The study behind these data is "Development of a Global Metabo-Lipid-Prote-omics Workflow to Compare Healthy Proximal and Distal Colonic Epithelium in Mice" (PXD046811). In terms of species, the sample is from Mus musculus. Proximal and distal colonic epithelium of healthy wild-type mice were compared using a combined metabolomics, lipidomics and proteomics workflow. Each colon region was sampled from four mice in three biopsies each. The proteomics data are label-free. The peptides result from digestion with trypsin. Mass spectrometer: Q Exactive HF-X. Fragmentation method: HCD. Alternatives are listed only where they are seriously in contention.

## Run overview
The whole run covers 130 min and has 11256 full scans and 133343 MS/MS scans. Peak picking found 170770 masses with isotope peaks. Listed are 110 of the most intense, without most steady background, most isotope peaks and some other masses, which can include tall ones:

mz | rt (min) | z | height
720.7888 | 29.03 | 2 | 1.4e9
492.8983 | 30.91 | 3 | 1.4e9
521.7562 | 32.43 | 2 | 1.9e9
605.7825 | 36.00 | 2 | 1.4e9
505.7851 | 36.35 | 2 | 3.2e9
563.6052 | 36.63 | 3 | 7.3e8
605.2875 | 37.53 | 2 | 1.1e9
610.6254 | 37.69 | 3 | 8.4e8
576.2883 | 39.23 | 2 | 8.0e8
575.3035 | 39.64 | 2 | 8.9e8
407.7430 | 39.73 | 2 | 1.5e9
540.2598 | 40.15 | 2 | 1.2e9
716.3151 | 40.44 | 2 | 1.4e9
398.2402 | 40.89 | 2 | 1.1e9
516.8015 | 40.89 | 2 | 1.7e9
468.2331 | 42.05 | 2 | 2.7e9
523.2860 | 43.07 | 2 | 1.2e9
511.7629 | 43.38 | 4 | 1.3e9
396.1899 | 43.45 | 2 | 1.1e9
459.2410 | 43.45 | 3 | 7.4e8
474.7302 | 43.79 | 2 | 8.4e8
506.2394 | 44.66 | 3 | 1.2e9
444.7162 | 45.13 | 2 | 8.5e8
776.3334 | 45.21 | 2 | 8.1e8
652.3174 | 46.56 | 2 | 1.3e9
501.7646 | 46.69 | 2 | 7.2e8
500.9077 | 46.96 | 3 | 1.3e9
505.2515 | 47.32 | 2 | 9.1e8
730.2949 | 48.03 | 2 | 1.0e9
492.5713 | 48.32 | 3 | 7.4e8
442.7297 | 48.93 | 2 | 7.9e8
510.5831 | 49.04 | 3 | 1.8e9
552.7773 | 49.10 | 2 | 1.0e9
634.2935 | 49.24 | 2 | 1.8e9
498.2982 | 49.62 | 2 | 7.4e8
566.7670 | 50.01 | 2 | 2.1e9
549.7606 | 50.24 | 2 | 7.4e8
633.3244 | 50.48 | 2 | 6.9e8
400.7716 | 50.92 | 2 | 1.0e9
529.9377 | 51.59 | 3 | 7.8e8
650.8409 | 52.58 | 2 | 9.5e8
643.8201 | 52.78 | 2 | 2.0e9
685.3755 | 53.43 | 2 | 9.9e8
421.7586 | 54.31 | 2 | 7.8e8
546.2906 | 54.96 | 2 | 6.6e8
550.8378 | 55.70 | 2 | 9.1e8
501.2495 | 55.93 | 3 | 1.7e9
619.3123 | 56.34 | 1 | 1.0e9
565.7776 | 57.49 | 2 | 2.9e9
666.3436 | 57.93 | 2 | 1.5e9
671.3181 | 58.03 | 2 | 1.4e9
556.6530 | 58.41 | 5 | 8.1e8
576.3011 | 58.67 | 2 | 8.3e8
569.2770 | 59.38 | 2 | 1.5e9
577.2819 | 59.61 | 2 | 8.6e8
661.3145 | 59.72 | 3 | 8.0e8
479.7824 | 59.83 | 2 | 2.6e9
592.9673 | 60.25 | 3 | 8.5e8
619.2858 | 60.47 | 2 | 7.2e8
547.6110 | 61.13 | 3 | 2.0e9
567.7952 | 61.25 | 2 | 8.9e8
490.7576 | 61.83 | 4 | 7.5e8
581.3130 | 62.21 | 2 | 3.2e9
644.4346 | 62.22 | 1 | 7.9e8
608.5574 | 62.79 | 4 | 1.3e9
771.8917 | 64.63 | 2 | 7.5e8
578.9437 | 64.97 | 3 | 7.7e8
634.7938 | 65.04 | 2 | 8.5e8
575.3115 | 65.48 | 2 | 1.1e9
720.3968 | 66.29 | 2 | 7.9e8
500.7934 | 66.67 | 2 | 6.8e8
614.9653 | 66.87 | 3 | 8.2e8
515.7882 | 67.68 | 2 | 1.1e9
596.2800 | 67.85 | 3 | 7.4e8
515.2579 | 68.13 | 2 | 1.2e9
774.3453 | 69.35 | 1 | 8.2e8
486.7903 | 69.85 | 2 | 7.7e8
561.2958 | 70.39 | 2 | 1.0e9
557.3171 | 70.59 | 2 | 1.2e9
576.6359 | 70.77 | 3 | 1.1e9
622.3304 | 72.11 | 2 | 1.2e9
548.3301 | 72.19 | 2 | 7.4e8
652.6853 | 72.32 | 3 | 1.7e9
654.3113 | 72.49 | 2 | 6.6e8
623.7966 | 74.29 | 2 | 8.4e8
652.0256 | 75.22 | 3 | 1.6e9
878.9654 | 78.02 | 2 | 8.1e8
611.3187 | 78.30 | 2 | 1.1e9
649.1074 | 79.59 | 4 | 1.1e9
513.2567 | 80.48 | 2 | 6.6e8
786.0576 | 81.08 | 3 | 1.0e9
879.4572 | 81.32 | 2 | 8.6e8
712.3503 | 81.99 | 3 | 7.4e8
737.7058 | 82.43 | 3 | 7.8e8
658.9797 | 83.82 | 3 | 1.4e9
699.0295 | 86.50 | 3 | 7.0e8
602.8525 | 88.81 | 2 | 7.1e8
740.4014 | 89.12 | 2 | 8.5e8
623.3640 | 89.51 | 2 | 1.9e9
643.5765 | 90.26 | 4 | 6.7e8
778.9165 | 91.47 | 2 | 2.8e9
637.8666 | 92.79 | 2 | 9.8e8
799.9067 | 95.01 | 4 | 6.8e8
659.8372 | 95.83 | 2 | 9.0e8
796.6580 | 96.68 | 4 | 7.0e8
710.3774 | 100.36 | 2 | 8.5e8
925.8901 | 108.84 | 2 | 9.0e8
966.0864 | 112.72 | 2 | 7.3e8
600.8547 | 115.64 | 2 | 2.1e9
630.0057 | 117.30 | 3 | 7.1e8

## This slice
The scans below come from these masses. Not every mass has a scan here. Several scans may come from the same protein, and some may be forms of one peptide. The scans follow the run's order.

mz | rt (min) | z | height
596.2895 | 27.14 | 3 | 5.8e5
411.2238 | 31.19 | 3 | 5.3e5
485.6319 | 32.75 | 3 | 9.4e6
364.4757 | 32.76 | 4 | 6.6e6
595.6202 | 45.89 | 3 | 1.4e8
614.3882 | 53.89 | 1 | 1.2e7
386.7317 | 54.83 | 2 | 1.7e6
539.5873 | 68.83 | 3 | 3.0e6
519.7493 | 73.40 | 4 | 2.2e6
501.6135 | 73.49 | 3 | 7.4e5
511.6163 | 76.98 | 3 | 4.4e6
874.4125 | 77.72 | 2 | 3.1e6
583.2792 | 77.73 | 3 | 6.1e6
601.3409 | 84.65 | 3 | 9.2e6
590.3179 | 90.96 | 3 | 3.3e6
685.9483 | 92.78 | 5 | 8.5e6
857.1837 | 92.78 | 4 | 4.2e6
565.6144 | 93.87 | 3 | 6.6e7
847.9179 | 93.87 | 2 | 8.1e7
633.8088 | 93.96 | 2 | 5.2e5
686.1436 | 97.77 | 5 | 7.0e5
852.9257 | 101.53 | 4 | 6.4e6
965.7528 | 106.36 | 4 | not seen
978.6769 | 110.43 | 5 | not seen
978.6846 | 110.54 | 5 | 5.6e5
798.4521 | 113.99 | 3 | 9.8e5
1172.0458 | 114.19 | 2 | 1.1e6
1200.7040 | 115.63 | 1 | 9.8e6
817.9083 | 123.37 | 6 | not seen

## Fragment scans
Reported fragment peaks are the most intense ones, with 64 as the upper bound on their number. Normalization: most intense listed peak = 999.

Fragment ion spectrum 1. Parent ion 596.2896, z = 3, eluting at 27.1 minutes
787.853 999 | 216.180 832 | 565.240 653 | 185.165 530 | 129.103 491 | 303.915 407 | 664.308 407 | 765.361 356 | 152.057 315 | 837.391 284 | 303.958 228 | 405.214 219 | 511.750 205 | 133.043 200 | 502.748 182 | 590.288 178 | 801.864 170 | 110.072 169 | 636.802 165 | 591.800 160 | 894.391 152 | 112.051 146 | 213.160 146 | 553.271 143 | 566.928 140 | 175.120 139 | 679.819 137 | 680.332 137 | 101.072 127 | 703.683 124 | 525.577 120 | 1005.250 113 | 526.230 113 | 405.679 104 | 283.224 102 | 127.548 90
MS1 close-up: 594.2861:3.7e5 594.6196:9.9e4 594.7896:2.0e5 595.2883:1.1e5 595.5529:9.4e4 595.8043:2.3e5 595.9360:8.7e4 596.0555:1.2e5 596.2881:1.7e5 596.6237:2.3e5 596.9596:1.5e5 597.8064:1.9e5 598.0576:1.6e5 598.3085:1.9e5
Match: IVHRNDGTETVC[Carbamidomethyl]TER [almost certain]
Protein: General transcription factor 3C polypeptide 5 (Gtf3c5, Q8R2T8)
Assignments:
y1 +R: 175.12
y3 +TE: 405.21
y4 +C[Carbamidomethyl]: 565.24
y5 +V: 664.31
y6 +T: 765.36
y7 +E: 894.39
y13^2: 787.85
y14^2 +V: 837.39
b2 +IV: 213.16
b9^2: 511.75
b9-18^2: 502.75
b10-18^2: 553.27
a2: 185.17
parent-18^3: 590.29
imm. H: 110.07
imm. C(cam): 133.04

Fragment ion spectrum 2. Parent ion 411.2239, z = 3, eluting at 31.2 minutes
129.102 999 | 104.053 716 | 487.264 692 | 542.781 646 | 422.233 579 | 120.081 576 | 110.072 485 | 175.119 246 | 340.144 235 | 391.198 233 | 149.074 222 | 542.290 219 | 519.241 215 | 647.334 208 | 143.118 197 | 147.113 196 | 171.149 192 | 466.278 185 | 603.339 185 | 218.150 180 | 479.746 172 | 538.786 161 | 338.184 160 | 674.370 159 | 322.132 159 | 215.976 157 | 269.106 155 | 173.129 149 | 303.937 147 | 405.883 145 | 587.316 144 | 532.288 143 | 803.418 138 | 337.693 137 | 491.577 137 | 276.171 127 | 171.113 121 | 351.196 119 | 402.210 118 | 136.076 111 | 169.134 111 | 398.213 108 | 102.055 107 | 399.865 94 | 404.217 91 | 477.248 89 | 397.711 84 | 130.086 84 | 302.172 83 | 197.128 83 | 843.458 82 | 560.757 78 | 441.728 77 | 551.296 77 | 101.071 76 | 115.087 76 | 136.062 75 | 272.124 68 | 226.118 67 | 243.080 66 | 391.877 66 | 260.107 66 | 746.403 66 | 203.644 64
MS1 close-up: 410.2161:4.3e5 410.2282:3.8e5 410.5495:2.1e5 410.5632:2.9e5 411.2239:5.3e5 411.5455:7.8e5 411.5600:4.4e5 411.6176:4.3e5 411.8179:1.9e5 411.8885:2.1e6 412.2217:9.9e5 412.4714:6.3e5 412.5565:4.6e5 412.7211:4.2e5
Match: TSTVTLAPGQEK [about even]
Protein: Histone-lysine N-methyltransferase EHMT1 (Ehmt1, Q5DW34), if the peptide is right
Assignments:
y1 +K: 147.11
y3 +QE: 404.22
y8: 843.46
y8^2: 422.23
b6: 603.34
b7 +A: 674.37
y1-18: 129.10
y1-17: 130.09
b3-18: 272.12
imm. Q: 101.07
imm. E: 102.06

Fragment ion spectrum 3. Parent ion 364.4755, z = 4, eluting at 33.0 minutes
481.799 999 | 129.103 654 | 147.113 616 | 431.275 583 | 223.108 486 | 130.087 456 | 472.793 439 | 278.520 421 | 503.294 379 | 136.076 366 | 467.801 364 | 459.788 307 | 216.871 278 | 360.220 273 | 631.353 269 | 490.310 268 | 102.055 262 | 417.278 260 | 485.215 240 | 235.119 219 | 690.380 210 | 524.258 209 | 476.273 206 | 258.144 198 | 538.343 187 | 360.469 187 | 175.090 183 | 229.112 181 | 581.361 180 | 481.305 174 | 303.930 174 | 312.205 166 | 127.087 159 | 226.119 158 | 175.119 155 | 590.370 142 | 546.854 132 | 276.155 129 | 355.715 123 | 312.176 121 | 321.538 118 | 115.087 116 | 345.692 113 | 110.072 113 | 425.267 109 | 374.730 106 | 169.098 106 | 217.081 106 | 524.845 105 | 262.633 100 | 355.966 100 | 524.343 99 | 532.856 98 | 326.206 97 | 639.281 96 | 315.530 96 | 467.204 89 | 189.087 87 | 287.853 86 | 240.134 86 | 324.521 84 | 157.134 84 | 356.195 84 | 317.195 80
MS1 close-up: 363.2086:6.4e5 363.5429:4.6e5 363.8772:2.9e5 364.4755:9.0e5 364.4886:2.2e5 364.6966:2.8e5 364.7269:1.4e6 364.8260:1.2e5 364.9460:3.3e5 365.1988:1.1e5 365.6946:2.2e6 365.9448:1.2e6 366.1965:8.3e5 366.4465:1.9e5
Match: KRLNRPLTLSEK [highly likely]
Protein: Aconitate hydratase, mitochondrial (Aco2, Q99KI0)
Assignments:
y1 +K: 147.11
y2 +E: 276.16
y4 +LS: 476.27
b8^2: 490.31
b9^2 +L: 546.85
b10^2 +S: 590.37
y1-18: 129.10
y1-17: 130.09
y2-18: 258.14
b5-17^2: 326.21
b6-17^2: 374.73
b7-17^2: 431.28
b8-18^2: 481.31
b8-17^2: 481.80
b9-17^2: 538.34
b10-18^2: 581.36
parent-17^4: 360.22
imm. E: 102.06
parent-17^4 iso1: 360.47

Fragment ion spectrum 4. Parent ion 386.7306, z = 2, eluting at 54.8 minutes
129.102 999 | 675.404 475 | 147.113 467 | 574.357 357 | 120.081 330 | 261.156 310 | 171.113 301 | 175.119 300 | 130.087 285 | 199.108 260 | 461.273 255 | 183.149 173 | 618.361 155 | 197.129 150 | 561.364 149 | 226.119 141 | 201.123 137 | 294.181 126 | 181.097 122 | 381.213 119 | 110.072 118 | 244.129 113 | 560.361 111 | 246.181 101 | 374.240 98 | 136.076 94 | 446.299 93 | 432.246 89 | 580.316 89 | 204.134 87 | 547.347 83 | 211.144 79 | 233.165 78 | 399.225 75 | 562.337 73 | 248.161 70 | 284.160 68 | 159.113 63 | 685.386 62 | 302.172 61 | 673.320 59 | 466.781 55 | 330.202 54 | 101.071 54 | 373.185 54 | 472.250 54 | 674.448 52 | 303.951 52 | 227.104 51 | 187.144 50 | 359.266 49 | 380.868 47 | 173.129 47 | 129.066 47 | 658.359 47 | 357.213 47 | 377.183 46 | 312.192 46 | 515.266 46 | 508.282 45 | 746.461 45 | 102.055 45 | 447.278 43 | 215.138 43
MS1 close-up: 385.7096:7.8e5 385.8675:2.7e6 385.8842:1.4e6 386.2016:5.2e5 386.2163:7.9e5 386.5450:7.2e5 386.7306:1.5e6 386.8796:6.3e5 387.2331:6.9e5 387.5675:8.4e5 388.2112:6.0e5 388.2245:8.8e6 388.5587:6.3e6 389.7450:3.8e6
Match: LTPSQVK [almost certain]
Protein: DENN domain containing 4A (Dennd4a, E9Q8V6)
Assignments:
y1 +K: 147.11
y2 +V: 246.18
y3 +Q: 374.24
y4 +S: 461.27
b2 +LT: 215.14
b3 +P: 312.19
b4 +S: 399.23
y1-18: 129.10
y1-17: 130.09
y3-17: 357.21
b2-18: 197.13
b3-18: 294.18
b4-18: 381.21
a2: 187.14
imm. Q: 101.07

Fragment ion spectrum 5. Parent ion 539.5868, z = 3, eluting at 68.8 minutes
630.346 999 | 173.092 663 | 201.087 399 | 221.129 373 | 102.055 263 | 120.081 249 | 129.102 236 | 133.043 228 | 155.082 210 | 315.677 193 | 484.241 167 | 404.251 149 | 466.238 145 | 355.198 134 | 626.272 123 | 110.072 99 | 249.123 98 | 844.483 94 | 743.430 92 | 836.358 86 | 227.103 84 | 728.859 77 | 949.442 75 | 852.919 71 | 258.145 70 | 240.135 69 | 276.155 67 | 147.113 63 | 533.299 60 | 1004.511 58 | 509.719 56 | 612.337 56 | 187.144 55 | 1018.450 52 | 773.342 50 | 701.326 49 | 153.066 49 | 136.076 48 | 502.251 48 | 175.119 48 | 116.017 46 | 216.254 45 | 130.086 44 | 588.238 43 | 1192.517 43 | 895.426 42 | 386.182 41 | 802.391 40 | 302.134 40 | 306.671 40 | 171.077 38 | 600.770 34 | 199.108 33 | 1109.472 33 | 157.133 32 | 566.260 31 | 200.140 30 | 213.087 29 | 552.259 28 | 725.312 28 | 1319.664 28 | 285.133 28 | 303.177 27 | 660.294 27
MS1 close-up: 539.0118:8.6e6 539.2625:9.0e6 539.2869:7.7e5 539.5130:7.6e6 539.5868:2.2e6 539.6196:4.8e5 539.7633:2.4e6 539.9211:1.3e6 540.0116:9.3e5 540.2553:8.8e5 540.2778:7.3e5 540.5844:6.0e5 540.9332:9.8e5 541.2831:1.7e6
Match: AKLWAC[Carbamidomethyl]NFC[Carbamidomethyl]YQR [highly likely]
Protein: Protein transport protein Sec23A (Sec23a, Q01405)
Assignments:
y1 +R: 175.12
y2 +Q: 303.18
y3 +Y: 466.24
y4 +C[Carbamidomethyl]: 626.27
y5 +F: 773.34
b2 +AK: 200.14
imm. F: 120.08
imm. C(cam): 133.04
imm. Y: 136.08

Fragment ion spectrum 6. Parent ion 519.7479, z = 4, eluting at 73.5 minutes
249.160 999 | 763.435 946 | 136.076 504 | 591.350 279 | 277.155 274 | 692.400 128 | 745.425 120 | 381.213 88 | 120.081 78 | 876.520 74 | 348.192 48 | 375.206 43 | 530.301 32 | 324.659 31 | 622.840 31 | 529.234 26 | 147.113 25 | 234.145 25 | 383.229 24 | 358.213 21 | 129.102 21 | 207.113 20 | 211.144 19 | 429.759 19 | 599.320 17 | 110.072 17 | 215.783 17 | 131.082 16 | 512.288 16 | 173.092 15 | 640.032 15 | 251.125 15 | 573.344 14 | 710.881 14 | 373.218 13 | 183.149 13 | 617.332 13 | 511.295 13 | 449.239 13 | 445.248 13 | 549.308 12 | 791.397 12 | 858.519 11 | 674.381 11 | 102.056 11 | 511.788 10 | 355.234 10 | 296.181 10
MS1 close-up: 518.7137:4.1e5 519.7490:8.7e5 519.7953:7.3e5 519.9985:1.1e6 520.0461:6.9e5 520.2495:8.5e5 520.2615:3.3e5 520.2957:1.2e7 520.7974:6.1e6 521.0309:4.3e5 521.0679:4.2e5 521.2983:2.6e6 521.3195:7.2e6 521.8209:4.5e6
Match: GDREAFEETHLTSLDPMK [about even]
Protein: Pyridoxine-5'-phosphate oxidase (Pnpo, Q91XF0), if the peptide is right
Assignments:
y1 +K: 147.11
y3 +PM: 375.21
y7: 791.40
b5: 529.23
y1-18: 129.10
imm. E: 102.06
imm. H: 110.07
imm. F: 120.08

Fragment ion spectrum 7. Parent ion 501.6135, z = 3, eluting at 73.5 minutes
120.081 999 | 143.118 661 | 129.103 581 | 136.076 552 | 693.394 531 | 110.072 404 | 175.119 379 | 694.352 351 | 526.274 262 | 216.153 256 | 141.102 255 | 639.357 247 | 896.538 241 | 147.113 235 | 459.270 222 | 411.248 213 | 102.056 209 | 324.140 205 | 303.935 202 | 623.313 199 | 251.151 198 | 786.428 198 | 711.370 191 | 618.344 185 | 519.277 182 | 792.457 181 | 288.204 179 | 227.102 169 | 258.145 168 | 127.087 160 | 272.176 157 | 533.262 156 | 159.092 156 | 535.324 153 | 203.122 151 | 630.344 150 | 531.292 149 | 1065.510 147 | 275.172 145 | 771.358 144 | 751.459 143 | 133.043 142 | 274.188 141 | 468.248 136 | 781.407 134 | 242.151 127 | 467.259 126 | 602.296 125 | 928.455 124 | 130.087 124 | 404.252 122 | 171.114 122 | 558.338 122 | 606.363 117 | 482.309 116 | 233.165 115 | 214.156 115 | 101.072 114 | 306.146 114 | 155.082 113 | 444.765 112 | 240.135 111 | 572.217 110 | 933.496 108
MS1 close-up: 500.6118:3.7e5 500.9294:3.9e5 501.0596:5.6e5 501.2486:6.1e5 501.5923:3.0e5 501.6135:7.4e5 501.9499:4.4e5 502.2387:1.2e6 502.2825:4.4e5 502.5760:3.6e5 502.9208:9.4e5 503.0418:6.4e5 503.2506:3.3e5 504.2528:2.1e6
Match: QKIDPEVSAFLQK [almost certain]
Protein: Phosphomannomutase 1 (Pmm1, O35621)
Assignments:
y1 +K: 147.11
y2 +Q: 275.17
y4 +FL: 535.32
y5 +A: 606.36
y6 +S: 693.39
y7 +V: 792.46
b6: 711.37
y1-18: 129.10
y1-17: 130.09
y2-17: 258.15
b2-17: 240.14
b2-18^2: 120.08
b4-18: 467.26
b4-17: 468.25
a1: 101.07
int SAF: 306.15
imm. E: 102.06
Probable co-eluting peptide: C[Carbamidomethyl]PENAFFLDHVR/3 at m/z 502.24, with y1 175.12, y2 274.19, y3 411.25, y4 526.27, b5 572.22, y5 639.36, y6 786.43, y7 933.50

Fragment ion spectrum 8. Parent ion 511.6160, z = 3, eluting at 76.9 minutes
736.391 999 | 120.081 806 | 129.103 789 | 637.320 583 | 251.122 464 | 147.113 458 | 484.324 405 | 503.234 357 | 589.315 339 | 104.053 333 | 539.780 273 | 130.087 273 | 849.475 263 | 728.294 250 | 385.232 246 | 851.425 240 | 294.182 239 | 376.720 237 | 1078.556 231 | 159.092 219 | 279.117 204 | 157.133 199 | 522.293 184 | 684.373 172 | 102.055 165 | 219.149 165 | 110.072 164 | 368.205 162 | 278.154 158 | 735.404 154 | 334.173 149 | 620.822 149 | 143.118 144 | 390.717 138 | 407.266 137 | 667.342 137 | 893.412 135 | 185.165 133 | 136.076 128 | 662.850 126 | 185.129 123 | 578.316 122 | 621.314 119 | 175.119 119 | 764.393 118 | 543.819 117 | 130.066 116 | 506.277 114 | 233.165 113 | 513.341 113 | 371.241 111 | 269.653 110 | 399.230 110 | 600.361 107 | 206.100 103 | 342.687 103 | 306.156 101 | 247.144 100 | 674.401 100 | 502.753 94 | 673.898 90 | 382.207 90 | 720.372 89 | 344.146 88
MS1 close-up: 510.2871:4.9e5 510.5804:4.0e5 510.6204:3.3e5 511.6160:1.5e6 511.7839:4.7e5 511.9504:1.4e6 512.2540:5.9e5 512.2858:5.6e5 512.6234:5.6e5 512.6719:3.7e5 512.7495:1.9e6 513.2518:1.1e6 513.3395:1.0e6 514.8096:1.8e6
Match: KKSPNELVDDLFK [almost certain]
Protein: NSFL1 cofactor p47 (Nsfl1c, Q9CZ44)
Assignments:
y1 +K: 147.11
y2 +F: 294.18
y3 +L: 407.27
y4 +D: 522.29
y5 +D: 637.32
y6 +V: 736.39
y7 +L: 849.48
b2^2 +KK: 129.10
b6: 684.37
b6^2: 342.69
b7^2 +L: 399.23
b9^2 +VD: 506.28
y1-17: 130.09
b5-17^2: 269.65
b6-17: 667.34
b6-17^2: 334.17
b7-17^2: 390.72
int DDL: 344.15
imm. E: 102.06
imm. F: 120.08

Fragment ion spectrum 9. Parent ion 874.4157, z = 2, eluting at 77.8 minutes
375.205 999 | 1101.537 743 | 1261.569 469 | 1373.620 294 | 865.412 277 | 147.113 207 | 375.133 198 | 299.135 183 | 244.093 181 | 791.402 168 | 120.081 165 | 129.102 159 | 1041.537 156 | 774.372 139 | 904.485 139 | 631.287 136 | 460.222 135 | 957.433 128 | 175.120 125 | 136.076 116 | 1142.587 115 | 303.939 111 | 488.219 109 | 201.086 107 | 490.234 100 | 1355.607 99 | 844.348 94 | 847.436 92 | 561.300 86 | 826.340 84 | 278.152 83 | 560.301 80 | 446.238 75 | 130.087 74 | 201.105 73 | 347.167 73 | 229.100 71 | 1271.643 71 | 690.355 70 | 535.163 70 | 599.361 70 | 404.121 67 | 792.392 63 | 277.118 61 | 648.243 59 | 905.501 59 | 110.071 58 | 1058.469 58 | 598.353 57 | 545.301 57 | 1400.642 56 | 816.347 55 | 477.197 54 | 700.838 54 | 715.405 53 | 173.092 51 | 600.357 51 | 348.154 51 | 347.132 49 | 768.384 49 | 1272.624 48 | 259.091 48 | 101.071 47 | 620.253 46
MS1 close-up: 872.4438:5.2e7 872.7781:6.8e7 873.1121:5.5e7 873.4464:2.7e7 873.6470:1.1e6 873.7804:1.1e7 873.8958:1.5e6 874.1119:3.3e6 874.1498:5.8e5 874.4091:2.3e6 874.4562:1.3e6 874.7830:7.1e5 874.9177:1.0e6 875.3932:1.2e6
Match: EAFEETHLTSLDPMK [almost certain]
Protein: Pyridoxine-5'-phosphate oxidase (Pnpo, Q91XF0)
Assignments:
y1 +K: 147.11
y2 +M: 278.15
y3 +P: 375.21
y4 +D: 490.23
y6 +SL: 690.36
y7 +T: 791.40
y8 +L: 904.49
y9 +H: 1041.54
y10 +T: 1142.59
y11 +E: 1271.64
y12^2 +E: 700.84
y13^2 +F: 774.37
b2 +EA: 201.09
b3 +F: 348.15
b4 +E: 477.20
b7 +ETH: 844.35
b8 +L: 957.43
b9 +T: 1058.47
b12 +SLD: 1373.62
y1-18: 129.10
y1-17: 130.09
b7-18: 826.34
b12-18: 1355.61
a2: 173.09
a7: 816.35
parent-18^2: 865.41
int PM-28: 201.11
int PM: 229.10
int EE: 259.09
int FE: 277.12
imm. H: 110.07
imm. F: 120.08

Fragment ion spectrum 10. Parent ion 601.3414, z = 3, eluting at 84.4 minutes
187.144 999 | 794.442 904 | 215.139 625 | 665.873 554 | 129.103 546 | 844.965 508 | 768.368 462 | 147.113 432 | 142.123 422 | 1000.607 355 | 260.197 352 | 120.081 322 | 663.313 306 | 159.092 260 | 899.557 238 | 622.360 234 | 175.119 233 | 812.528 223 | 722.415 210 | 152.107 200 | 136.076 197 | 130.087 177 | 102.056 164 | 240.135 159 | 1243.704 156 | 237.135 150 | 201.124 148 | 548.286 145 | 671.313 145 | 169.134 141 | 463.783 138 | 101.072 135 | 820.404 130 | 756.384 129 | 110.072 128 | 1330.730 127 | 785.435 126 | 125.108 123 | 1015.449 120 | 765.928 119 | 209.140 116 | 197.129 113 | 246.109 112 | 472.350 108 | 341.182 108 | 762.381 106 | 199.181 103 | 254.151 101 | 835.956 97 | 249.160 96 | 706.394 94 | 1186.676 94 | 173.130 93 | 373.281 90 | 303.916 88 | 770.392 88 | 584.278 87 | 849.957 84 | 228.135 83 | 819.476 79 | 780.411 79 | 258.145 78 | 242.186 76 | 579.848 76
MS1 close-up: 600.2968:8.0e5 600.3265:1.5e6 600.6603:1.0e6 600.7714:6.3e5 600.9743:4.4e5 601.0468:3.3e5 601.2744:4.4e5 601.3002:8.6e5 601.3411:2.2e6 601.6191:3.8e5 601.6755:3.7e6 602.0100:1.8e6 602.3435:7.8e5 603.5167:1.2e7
Match: LTGSLSGWTSPKDVILK [almost certain]
Protein: Aconitate hydratase, mitochondrial (Aco2, Q99KI0)
Assignments:
y1 +K: 147.11
y2 +L: 260.20
y3 +I: 373.28
y3^2: 187.14
y4 +V: 472.35
y7 +PKD: 812.53
y8 +S: 899.56
y9 +T: 1000.61
y10 +W: 1186.68
y11 +G: 1243.70
y11^2: 622.36
y12 +S: 1330.73
y12^2: 665.87
y13^2 +L: 722.42
y14^2 +S: 765.93
y15^2 +G: 794.44
y16^2 +T: 844.97
b2 +LT: 215.14
y1-18: 129.10
y1-17: 130.09
y2-18: 242.19
y15-18^2: 785.44
y16-18^2: 835.96
b2-18: 197.13
b3-18: 254.15
b4-18: 341.18
int SL-28: 173.13
int SL: 201.12
int GSL-18: 240.14
int TGS: 246.11
int GSL: 258.15
imm. W: 159.09

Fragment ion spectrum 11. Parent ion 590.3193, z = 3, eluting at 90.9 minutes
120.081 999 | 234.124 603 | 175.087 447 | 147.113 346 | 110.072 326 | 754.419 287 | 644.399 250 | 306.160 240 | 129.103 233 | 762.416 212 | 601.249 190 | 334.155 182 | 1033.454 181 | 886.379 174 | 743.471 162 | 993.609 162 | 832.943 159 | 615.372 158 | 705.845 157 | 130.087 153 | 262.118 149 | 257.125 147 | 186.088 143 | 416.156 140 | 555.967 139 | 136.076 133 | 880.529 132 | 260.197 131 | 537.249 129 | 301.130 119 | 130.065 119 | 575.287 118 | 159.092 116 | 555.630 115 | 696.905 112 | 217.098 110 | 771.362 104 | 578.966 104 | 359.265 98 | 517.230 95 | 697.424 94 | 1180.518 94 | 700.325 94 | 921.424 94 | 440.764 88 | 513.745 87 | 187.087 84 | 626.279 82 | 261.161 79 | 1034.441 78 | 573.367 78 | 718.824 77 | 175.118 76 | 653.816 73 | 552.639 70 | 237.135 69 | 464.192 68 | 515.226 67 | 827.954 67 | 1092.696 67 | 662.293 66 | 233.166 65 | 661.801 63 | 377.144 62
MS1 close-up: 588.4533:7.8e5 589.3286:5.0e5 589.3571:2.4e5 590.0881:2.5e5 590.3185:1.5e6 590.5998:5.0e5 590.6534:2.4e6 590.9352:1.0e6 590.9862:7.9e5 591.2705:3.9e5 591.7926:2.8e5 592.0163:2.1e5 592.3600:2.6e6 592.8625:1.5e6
Match: NFDYHVLHVAVDVIK [almost certain]
Protein: Prostaglandin G/H synthase 1 (Ptgs1, P22437)
Assignments:
y1 +K: 147.11
y2 +I: 260.20
y3 +V: 359.27
y5 +VD: 573.37
y6 +A: 644.40
y7 +V: 743.47
y8 +H: 880.53
y8^2: 440.76
y9 +L: 993.61
y11^2 +HV: 615.37
y12^2 +Y: 696.91
y13^2 +D: 754.42
y14^2 +F: 827.95
b2 +NF: 262.12
b3 +D: 377.14
b8^2: 513.75
b12^2: 705.85
y1-18: 129.10
y1-17: 130.09
a2: 234.12
int HV: 237.14
int YH: 301.13
int DYH: 416.16
int DYHV: 515.23
imm. H: 110.07
imm. F: 120.08
imm. Y: 136.08
Probable co-eluting peptide: FWNAAFFDAVHC[Carbamidomethyl]ER/3 at m/z 590.60, with y1 175.12, b2 334.16, y3 464.19, y4 601.25, y5 700.33, y6 771.36, y8 1033.45, y9 1180.52

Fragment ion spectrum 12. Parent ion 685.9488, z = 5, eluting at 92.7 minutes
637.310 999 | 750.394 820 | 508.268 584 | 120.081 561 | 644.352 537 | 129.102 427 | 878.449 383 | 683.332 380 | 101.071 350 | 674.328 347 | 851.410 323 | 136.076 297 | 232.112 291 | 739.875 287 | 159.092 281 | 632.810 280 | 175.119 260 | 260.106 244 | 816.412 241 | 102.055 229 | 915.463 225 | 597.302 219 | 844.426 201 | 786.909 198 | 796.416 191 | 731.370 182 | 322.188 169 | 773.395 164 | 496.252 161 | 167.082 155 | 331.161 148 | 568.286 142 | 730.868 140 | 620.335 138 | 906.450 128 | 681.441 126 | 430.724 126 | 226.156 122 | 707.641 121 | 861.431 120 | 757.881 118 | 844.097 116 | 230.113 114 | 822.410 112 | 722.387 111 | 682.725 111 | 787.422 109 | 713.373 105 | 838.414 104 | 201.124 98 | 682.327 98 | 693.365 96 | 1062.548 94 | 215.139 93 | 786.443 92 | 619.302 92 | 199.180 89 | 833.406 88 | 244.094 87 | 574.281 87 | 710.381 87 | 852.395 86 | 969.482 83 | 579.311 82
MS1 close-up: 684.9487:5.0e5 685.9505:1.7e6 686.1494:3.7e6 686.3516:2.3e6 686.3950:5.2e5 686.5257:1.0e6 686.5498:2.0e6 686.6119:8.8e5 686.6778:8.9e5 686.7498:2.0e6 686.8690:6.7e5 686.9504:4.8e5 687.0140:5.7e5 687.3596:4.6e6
Match: C[Carbamidomethyl]VIKHPNGTQETILLNHTFNETQIEWFR [almost certain]
Protein: Aconitate hydratase, mitochondrial (Aco2, Q99KI0)
Assignments:
y1 +R: 175.12
y2 +F: 322.19
y3 +W: 508.27
y4 +E: 637.31
y5 +I: 750.39
y6 +Q: 878.45
b2 +C[Carbamidomethyl]V: 260.11
b10^2: 568.29
b11^2 +E: 632.81
b12^2 +T: 683.33
b13^2 +I: 739.88
b14^2 +L: 796.42
b20^3: 773.40
b21^3 +E: 816.41
y4-18: 619.30
y6-17: 861.43
y6-18^2: 430.72
y13-18^2: 852.40
b5-18: 620.34
b12-18^2: 674.33
b13-18^2: 730.87
a2: 232.11
int TI: 215.14
int TQ: 230.11
int NE: 244.09
imm. Q: 101.07
imm. E: 102.06
imm. F: 120.08
imm. W: 159.09
b13-18^2 iso1: 731.37

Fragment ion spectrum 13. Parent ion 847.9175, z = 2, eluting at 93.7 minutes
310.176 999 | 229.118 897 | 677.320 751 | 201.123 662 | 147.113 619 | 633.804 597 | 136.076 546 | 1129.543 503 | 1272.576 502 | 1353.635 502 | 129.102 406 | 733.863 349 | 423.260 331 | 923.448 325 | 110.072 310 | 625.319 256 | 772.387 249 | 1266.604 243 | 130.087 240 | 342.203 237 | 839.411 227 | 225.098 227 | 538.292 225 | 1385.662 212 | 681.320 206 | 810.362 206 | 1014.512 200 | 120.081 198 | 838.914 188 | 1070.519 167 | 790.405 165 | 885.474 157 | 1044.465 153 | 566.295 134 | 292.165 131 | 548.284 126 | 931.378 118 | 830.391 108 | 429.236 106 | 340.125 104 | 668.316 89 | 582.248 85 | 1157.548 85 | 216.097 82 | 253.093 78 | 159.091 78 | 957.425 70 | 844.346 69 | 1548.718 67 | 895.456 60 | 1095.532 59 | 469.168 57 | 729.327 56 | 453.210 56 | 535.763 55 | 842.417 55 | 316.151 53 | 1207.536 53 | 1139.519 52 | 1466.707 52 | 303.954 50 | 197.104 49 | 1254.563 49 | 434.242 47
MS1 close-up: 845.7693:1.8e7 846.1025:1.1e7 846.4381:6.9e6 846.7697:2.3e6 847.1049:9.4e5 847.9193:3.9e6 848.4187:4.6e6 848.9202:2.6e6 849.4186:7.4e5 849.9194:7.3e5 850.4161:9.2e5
Match: DLISHDELFSDIYK [almost certain]
Protein: Translationally-controlled tumor protein (Tpt1, P63028)
Assignments:
y1 +K: 147.11
y2 +Y: 310.18
y3 +I: 423.26
y4 +D: 538.29
y5 +S: 625.32
y6 +F: 772.39
y7 +L: 885.47
y8 +E: 1014.51
y9 +D: 1129.54
y10 +H: 1266.60
y10^2: 633.80
y11 +S: 1353.64
y11^2: 677.32
y12 +I: 1466.71
y12^2: 733.86
y13^2 +L: 790.41
b2 +DL: 229.12
b3 +I: 342.20
b4 +S: 429.24
b5 +H: 566.30
b6 +D: 681.32
b7 +E: 810.36
b8 +L: 923.45
b9 +F: 1070.52
b9^2: 535.76
b10 +S: 1157.55
b11 +D: 1272.58
b12 +I: 1385.66
b13 +Y: 1548.72
y1-18: 129.10
y1-17: 130.09
y2-18: 292.17
y11-18^2: 668.32
b5-18: 548.28
b11-18: 1254.56
a2: 201.12
a8: 895.46
parent-18^2: 838.91
parent-17^2: 839.41
int SH-28: 197.10
int SH: 225.10
int HD: 253.09
int SDI: 316.15
int SHD: 340.13
int ISHD: 453.21
int SHDE: 469.17
imm. H: 110.07
imm. F: 120.08
imm. Y: 136.08

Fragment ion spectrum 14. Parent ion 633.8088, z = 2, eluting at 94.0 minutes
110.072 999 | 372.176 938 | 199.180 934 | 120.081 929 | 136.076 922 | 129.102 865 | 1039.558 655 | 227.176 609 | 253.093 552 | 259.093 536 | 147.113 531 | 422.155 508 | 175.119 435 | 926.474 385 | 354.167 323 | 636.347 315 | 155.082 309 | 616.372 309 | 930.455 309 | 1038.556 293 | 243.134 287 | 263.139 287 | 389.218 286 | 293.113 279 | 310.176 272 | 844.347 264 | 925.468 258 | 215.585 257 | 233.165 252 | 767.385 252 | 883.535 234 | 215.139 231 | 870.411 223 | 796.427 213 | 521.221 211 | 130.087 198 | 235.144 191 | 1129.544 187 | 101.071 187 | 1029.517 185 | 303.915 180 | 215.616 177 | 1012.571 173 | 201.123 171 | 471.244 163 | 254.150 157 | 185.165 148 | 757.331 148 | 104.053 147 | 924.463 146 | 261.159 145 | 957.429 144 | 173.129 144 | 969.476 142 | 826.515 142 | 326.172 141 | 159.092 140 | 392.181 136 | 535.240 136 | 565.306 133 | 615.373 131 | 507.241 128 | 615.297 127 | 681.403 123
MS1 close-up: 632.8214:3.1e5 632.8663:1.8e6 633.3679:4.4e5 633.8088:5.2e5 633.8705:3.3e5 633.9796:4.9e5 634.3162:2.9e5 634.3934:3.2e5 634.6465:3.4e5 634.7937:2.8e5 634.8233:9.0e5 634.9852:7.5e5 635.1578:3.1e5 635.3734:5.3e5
Compared with scan 13, this peptide measures about 428.22 Da lighter. The peaks in common include that scan's y1, y2 and y9. Shifted by that mass: scan 13's b11 to 844.35 (b7 here), b12 to 957.43 (b8 here).
Match: HDELFSDIYK [more likely than not]
Protein: Translationally-controlled tumor protein (Tpt1, P63028), if the peptide is right
Assignments:
y1 +K: 147.11
y2 +Y: 310.18
y9: 1129.54
b2 +HD: 253.09
b7: 844.35
b8 +I: 957.43
y1-18: 129.10
y1-17: 130.09
int DIY: 392.18
imm. H: 110.07
imm. F: 120.08
imm. Y: 136.08

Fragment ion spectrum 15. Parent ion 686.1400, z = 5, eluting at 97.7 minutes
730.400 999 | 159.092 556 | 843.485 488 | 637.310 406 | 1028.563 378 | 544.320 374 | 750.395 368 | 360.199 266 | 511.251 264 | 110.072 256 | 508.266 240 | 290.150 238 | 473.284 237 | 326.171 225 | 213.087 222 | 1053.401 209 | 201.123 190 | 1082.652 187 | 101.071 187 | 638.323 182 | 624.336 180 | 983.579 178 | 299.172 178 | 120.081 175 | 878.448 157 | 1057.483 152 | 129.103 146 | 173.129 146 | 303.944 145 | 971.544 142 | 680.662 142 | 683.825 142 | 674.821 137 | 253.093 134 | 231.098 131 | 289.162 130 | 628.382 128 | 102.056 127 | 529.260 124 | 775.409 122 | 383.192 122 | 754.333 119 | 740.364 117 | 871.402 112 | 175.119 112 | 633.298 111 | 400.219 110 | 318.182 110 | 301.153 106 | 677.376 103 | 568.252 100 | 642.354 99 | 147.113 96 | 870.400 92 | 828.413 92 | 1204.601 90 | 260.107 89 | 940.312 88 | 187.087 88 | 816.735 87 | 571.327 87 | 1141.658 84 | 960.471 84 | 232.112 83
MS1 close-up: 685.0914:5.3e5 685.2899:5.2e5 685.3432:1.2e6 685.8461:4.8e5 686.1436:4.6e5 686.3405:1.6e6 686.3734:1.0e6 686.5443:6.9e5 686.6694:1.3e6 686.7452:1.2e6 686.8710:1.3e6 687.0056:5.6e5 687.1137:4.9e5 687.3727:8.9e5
Against scan 12, this peptide measures about 0.96 Da heavier. Recurring here: scan 12's b2, y1, y3, y4, y5 and y6. Shifted by that mass, divided by the ion's charge: that scan's b11^2 to 633.30, b12^2 to 683.83, b13^2 to 740.36, b21^3 to 816.74.
Match: C[Carbamidomethyl]VIKHPN[Deamidated]GTQETILLNHTFNETQIEWFR [more likely than not]
Protein: Aconitate hydratase, mitochondrial (Aco2, Q99KI0), if the peptide is right
Assignments:
y1 +R: 175.12
y3 +WF: 508.27
y4 +E: 637.31
y5 +I: 750.40
y6 +Q: 878.45
b2 +C[Carbamidomethyl]V: 260.11
b11^2: 633.30
b12^2 +T: 683.83
b13^2 +I: 740.36
b21^3: 816.74
b12-18^2: 674.82
a2: 232.11
imm. Q: 101.07
imm. E: 102.06
imm. H: 110.07
imm. F: 120.08
imm. W: 159.09

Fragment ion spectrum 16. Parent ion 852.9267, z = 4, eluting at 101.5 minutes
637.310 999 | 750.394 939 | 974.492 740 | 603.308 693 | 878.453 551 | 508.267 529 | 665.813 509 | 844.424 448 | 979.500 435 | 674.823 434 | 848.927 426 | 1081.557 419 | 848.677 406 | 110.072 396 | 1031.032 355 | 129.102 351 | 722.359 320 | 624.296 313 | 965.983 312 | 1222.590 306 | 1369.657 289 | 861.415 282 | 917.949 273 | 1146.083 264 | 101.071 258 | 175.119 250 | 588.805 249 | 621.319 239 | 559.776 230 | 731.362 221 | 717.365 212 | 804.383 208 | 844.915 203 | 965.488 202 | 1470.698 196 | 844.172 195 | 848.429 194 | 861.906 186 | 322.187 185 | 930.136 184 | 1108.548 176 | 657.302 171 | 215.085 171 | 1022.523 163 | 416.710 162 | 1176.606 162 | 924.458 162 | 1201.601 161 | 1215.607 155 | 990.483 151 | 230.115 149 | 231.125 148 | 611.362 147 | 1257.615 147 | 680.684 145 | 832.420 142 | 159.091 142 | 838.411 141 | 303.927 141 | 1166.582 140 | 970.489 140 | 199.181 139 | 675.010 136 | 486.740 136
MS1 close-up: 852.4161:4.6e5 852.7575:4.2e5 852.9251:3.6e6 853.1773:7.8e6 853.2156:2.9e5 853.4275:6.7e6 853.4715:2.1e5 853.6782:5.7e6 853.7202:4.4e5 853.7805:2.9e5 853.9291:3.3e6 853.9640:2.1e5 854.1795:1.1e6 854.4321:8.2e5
Compared with scan 12, the neutral mass is about 17.03 Da lighter. Recurring here: that scan's y1, y2, y3, y4, y5 and y6. Shifted by that mass, divided by the ion's charge: that scan's b10^2 to 559.78, b11^2 to 624.30, b12^2 to 674.82, b13^2 to 731.36.
Match: C[Pyro-carbamidomethyl]VIKHPNGTQETILLNHTFNETQIEWFR [more likely than not]
Protein: Aconitate hydratase, mitochondrial (Aco2, Q99KI0), if the peptide is right
Assignments:
y1 +R: 175.12
y2 +F: 322.19
y3 +W: 508.27
y4 +E: 637.31
y5 +I: 750.39
y6 +Q: 878.45
y7 +T: 979.50
y8 +E: 1108.55
y9 +N: 1222.59
y10 +F: 1369.66
y11 +T: 1470.70
y12^2 +H: 804.38
y13^2 +N: 861.42
y14^2 +L: 917.95
y15^2 +L: 974.49
y16^2 +I: 1031.03
y17^2 +T: 1081.56
y18^2 +E: 1146.08
y23^3: 930.14
b5: 621.32
b7 +PN: 832.42
b7^2: 416.71
b9 +GT: 990.48
b10^2 +Q: 559.78
b11^2 +E: 624.30
b12^2 +T: 674.82
b13^2 +I: 731.36
b18^3: 680.68
b21^2 +FNE: 1215.61
b22^3 +T: 844.42
y15-18^2: 965.49
y15-17^2: 965.98
y16-17^2: 1022.52
y19-17^2: 1201.60
b5-18: 603.31
b9-18^2: 486.74
b12-18^2: 665.81
b13-18^2: 722.36
b22-17^2: 1257.62
a2: 215.09
parent-18^4: 848.43
parent-17^4: 848.68
int TQ: 230.12
imm. Q: 101.07
imm. H: 110.07
imm. W: 159.09
parent-17^4 iso1: 848.93

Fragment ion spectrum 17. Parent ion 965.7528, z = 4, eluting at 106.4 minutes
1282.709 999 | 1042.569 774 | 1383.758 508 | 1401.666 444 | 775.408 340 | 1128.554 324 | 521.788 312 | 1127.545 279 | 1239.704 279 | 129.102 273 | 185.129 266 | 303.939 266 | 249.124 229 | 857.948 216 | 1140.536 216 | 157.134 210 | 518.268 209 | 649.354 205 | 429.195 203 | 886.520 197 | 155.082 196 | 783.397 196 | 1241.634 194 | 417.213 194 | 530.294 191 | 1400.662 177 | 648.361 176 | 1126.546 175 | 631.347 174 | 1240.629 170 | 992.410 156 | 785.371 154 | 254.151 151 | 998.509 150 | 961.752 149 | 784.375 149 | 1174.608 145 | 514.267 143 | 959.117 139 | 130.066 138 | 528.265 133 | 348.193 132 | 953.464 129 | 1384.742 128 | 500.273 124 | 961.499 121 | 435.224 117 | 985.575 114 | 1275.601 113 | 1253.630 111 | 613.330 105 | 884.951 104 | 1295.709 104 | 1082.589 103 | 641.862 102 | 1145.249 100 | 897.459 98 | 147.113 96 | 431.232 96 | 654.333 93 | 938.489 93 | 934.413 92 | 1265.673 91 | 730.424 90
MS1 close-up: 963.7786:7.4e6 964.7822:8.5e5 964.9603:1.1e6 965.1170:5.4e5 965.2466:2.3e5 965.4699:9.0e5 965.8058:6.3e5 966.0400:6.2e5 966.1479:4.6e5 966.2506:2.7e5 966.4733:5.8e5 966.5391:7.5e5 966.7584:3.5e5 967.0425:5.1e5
Match: DAIKPNLMQTLEGTPVFVHAGPFANIAHGNSSVLADK [about even]
Protein: Monofunctional C1-tetrahydrofolate synthase, mitochondrial (Mthfd1l, Q3V3R1), if the peptide is right
Assignments:
y1 +K: 147.11
y10^2: 514.27
y18^2: 884.95
y19^2 +H: 953.46
y23^2: 1174.61
y23^3: 783.40
y25^2 +GT: 1253.63
b11^2: 613.33
y1-18: 129.10
y13-18^2: 654.33
b5-18^2: 254.15
parent-17^4: 961.50
parent-17^4 iso1: 961.75

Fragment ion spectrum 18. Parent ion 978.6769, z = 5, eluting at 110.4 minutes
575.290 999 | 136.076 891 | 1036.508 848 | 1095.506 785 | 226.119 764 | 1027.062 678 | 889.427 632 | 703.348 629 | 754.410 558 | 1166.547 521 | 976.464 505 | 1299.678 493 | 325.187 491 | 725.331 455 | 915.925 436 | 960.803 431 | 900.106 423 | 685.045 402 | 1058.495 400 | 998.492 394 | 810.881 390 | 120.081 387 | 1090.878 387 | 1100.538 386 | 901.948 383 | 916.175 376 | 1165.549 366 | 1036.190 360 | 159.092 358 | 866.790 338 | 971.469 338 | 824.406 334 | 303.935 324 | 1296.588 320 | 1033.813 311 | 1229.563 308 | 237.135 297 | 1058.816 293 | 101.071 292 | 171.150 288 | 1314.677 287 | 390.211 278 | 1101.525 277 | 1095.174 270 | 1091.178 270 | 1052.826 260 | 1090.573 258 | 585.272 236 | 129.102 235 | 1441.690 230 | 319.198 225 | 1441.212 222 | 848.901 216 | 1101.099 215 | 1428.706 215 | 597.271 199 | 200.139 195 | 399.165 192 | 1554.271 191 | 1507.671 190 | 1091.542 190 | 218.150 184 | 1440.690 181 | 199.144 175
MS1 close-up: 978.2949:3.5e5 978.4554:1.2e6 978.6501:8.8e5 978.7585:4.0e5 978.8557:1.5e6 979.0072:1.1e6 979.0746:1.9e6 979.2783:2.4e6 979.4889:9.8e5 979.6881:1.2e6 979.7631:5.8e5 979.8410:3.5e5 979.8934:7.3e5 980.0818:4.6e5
Match: KKNEELGQLYQDQEVPKPEYWGGYILYPQVMEFWQGQTNR [highly likely]
Protein: Pyridoxine-5'-phosphate oxidase (Pnpo, Q91XF0)
Assignments:
y3 +TNR: 390.21
y5 +GQ: 575.29
y6 +Q: 703.35
y7 +W: 889.43
y8 +F: 1036.51
y9 +E: 1165.55
y10 +M: 1296.59
y13^2 +PQV: 810.88
b2^2 +KK: 129.10
b15^2: 901.95
b24^2: 1440.69
b24^3: 960.80
b25^3 +I: 998.49
b26^3 +L: 1036.19
b11-17: 1314.68
b12-18: 1428.71
int PQV: 325.19
int PQVME: 585.27
imm. Q: 101.07
imm. F: 120.08
imm. Y: 136.08
imm. W: 159.09
y9 iso1: 1166.55

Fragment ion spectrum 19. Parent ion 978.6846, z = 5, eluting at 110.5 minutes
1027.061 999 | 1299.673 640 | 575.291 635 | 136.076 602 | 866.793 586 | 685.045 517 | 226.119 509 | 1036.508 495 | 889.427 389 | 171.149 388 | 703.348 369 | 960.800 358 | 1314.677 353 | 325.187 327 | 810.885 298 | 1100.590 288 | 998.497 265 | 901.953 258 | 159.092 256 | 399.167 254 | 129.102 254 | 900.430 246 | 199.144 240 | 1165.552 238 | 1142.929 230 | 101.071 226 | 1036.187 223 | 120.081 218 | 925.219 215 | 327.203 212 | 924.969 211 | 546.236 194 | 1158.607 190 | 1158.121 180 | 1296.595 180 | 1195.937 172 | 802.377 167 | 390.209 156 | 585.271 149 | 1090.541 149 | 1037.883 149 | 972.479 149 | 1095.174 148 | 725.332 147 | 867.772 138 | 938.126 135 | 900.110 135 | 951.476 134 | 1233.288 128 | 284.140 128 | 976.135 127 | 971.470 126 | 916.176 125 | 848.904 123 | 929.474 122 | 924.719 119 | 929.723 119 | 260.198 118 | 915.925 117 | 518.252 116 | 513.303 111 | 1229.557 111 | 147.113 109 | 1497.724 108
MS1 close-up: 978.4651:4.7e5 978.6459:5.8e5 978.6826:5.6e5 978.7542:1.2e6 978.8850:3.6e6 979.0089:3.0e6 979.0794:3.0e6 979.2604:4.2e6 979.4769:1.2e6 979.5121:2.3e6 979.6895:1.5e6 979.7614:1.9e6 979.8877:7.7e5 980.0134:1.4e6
Same precursor as scan 18 and at about the same time. Recurring here: scan 18's y3, y5, y6, y7, y8, y9, y10 and y13^2.
Match: KKNEELGQLYQDQEVPKPEYWGGYILYPQVMEFWQGQTNR [highly likely]
Protein: Pyridoxine-5'-phosphate oxidase (Pnpo, Q91XF0)
Assignments:
y3 +TNR: 390.21
y5 +GQ: 575.29
y6 +Q: 703.35
y7 +W: 889.43
y8 +F: 1036.51
y9 +E: 1165.55
y10 +M: 1296.60
y13^2 +PQV: 810.89
b2^2 +KK: 129.10
b15^2: 901.95
b24^3: 960.80
b25^3 +I: 998.50
b26^3 +L: 1036.19
b27^3 +Y: 1090.54
y13-17^2: 802.38
b11-17: 1314.68
int PQV: 325.19
int PQVME: 585.27
imm. Q: 101.07
imm. F: 120.08
imm. Y: 136.08
imm. W: 159.09

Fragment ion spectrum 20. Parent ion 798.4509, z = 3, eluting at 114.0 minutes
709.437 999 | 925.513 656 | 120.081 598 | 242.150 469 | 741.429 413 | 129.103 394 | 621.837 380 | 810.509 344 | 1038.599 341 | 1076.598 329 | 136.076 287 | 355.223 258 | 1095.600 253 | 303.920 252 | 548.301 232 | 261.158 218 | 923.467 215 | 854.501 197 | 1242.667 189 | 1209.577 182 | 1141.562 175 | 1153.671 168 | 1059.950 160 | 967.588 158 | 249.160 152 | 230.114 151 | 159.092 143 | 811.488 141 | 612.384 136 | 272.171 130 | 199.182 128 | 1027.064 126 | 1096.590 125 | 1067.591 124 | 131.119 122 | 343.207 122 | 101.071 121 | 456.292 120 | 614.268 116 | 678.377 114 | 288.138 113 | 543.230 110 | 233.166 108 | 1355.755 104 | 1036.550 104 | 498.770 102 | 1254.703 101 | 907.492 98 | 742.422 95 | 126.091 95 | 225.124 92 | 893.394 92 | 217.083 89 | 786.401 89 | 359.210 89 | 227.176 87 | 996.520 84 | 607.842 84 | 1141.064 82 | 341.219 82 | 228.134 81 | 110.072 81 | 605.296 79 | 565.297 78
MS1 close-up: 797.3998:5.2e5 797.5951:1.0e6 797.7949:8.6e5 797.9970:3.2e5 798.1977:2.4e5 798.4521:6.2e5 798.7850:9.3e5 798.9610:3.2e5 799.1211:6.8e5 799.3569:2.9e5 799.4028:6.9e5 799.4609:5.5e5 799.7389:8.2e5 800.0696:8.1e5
Match: IQVC[Carbamidomethyl]ERPLVFLLDTPGVLAPR [almost certain]
Protein: Mitochondrial ribosome-associated GTPase 1 (Mtg1, Q8R2R6)
Assignments:
y2 +PR: 272.17
y3 +A: 343.21
y4 +L: 456.29
y6 +GV: 612.38
y7 +P: 709.44
y7^2: 355.22
y9 +DT: 925.51
y10 +L: 1038.60
y18^2: 1027.06
y19^2 +V: 1076.60
b2 +IQ: 242.15
b3 +V: 341.22
b6 +C[Carbamidomethyl]ER: 786.40
b8 +PL: 996.52
b8^2: 498.77
b9 +V: 1095.60
b9^2: 548.30
b10 +F: 1242.67
b10^2: 621.84
b11 +L: 1355.76
b11^2: 678.38
y9-18: 907.49
y19-18^2: 1067.59
b2-17: 225.12
int LL-28: 199.18
int DT: 217.08
int LL: 227.18
int QV: 228.13
int FL-28: 233.17
int FL: 261.16
imm. Q: 101.07
imm. F: 120.08

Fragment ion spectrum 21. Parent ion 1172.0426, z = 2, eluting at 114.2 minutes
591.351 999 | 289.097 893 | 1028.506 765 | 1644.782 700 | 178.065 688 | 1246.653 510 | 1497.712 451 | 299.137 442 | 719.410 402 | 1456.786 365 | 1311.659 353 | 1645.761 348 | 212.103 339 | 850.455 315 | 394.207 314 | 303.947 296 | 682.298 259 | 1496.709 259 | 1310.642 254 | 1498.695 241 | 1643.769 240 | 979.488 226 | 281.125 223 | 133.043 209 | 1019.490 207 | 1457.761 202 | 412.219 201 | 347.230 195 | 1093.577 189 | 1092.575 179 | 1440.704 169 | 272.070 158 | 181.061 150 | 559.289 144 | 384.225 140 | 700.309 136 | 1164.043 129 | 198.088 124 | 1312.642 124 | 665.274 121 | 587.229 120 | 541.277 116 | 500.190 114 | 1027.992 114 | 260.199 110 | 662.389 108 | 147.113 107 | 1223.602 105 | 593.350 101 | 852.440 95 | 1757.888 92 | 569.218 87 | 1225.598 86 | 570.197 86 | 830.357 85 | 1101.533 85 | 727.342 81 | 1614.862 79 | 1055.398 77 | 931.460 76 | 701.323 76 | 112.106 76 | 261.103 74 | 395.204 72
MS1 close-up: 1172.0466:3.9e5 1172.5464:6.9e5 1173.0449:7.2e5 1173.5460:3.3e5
Match: C[Carbamidomethyl]QPNSIFGESMIEMGAPFSLK [almost certain]
Protein: Prostaglandin G/H synthase 1 (Ptgs1, P22437)
Assignments:
y1 +K: 147.11
y2 +L: 260.20
y3 +S: 347.23
y5 +PF: 591.35
y6 +A: 662.39
y7 +G: 719.41
y8 +M: 850.46
y9 +E: 979.49
y10 +I: 1092.58
y11 +M: 1223.60
y12 +S: 1310.64
y14 +GE: 1496.71
y15 +F: 1643.77
y19^2: 1027.99
b2 +C[Carbamidomethyl]Q: 289.10
b4 +PN: 500.19
b5 +S: 587.23
b6 +I: 700.31
y19-17^2: 1019.49
b2-17: 272.07
b5-18: 569.22
b5-17: 570.20
b6-18: 682.30
b7-17: 830.36
a1: 133.04
a2: 261.10
int PN: 212.10
int PNS-18: 281.13
int PNS: 299.14
int PNSI: 412.22
int PNSIF: 559.29
y10 iso1: 1093.58
y14 iso1: 1497.71

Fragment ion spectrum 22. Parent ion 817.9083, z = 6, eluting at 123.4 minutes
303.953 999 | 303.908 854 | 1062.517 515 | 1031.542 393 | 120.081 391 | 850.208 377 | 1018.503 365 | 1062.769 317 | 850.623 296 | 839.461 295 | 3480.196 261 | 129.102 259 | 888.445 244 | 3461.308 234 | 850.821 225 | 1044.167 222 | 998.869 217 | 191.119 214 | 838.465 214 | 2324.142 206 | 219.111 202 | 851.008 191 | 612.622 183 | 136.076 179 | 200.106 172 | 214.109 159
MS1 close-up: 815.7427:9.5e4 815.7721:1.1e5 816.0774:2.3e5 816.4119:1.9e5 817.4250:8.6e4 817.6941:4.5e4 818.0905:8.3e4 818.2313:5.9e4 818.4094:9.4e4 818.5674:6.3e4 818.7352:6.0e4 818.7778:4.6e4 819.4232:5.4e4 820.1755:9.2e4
Match: none found

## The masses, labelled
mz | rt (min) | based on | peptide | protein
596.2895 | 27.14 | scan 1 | IVHRNDGTETVC[Carbamidomethyl]TER | Gtf3c5
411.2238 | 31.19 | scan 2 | TSTVTLAPGQEK (uncertain) | Ehmt1, if the peptide is right
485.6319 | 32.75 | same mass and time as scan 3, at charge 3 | KRLNRPLTLSEK | Aco2
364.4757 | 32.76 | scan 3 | KRLNRPLTLSEK | Aco2
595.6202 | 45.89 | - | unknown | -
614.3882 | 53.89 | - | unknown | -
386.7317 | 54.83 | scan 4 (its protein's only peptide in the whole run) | LTPSQVK | Dennd4a (rests on one peptide)
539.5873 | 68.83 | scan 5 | AKLWAC[Carbamidomethyl]NFC[Carbamidomethyl]YQR | Sec23a
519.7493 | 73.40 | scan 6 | GDREAFEETHLTSLDPMK (uncertain) | Pnpo, if the peptide is right
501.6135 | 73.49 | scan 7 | QKIDPEVSAFLQK | Pmm1
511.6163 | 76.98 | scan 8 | KKSPNELVDDLFK | Nsfl1c
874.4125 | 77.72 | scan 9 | EAFEETHLTSLDPMK | Pnpo
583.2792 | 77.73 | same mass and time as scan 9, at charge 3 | EAFEETHLTSLDPMK | Pnpo
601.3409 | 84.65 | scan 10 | LTGSLSGWTSPKDVILK | Aco2
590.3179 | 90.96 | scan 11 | NFDYHVLHVAVDVIK | Ptgs1
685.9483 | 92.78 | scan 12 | C[Carbamidomethyl]VIKHPNGTQETILLNHTFNETQIEWFR | Aco2
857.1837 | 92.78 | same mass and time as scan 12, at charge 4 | C[Carbamidomethyl]VIKHPNGTQETILLNHTFNETQIEWFR | Aco2
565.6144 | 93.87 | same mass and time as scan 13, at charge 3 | DLISHDELFSDIYK | Tpt1
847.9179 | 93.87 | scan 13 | DLISHDELFSDIYK | Tpt1
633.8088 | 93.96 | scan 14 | HDELFSDIYK (uncertain) | Tpt1, if the peptide is right
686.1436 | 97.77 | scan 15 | C[Carbamidomethyl]VIKHPN[Deamidated]GTQETILLNHTFNETQIEWFR (uncertain) | Aco2, if the peptide is right
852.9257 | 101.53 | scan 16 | C[Pyro-carbamidomethyl]VIKHPNGTQETILLNHTFNETQIEWFR (uncertain) | Aco2, if the peptide is right
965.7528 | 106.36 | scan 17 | DAIKPNLMQTLEGTPVFVHAGPFANIAHGNSSVLADK (uncertain) | Mthfd1l, if the peptide is right
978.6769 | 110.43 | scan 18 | KKNEELGQLYQDQEVPKPEYWGGYILYPQVMEFWQGQTNR | Pnpo
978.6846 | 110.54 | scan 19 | KKNEELGQLYQDQEVPKPEYWGGYILYPQVMEFWQGQTNR | Pnpo
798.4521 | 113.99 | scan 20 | IQVC[Carbamidomethyl]ERPLVFLLDTPGVLAPR | Mtg1
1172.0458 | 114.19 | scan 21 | C[Carbamidomethyl]QPNSIFGESMIEMGAPFSLK | Ptgs1
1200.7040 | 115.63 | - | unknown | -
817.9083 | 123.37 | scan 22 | unknown | -

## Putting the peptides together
- Scans 3, 10 and 12: 3 peptides of Aconitate hydratase, mitochondrial (Aco2, Q99KI0). These scans cover residues 57-68, 234-250 and 740-767 of its 780 residues. Scans 15 and 16 may belong here too.
- Scans 9, 18 and 19: 2 peptides of Pyridoxine-5'-phosphate oxidase (Pnpo, Q91XF0). These scans cover residues 46-60 and 186-225 of its 261 residues. Scan 6 may belong here too.
- Scans 11 and 21: 2 peptides of Prostaglandin G/H synthase 1 (Ptgs1, P22437). These scans cover residues 441-455 and 514-534 of its 602 residues.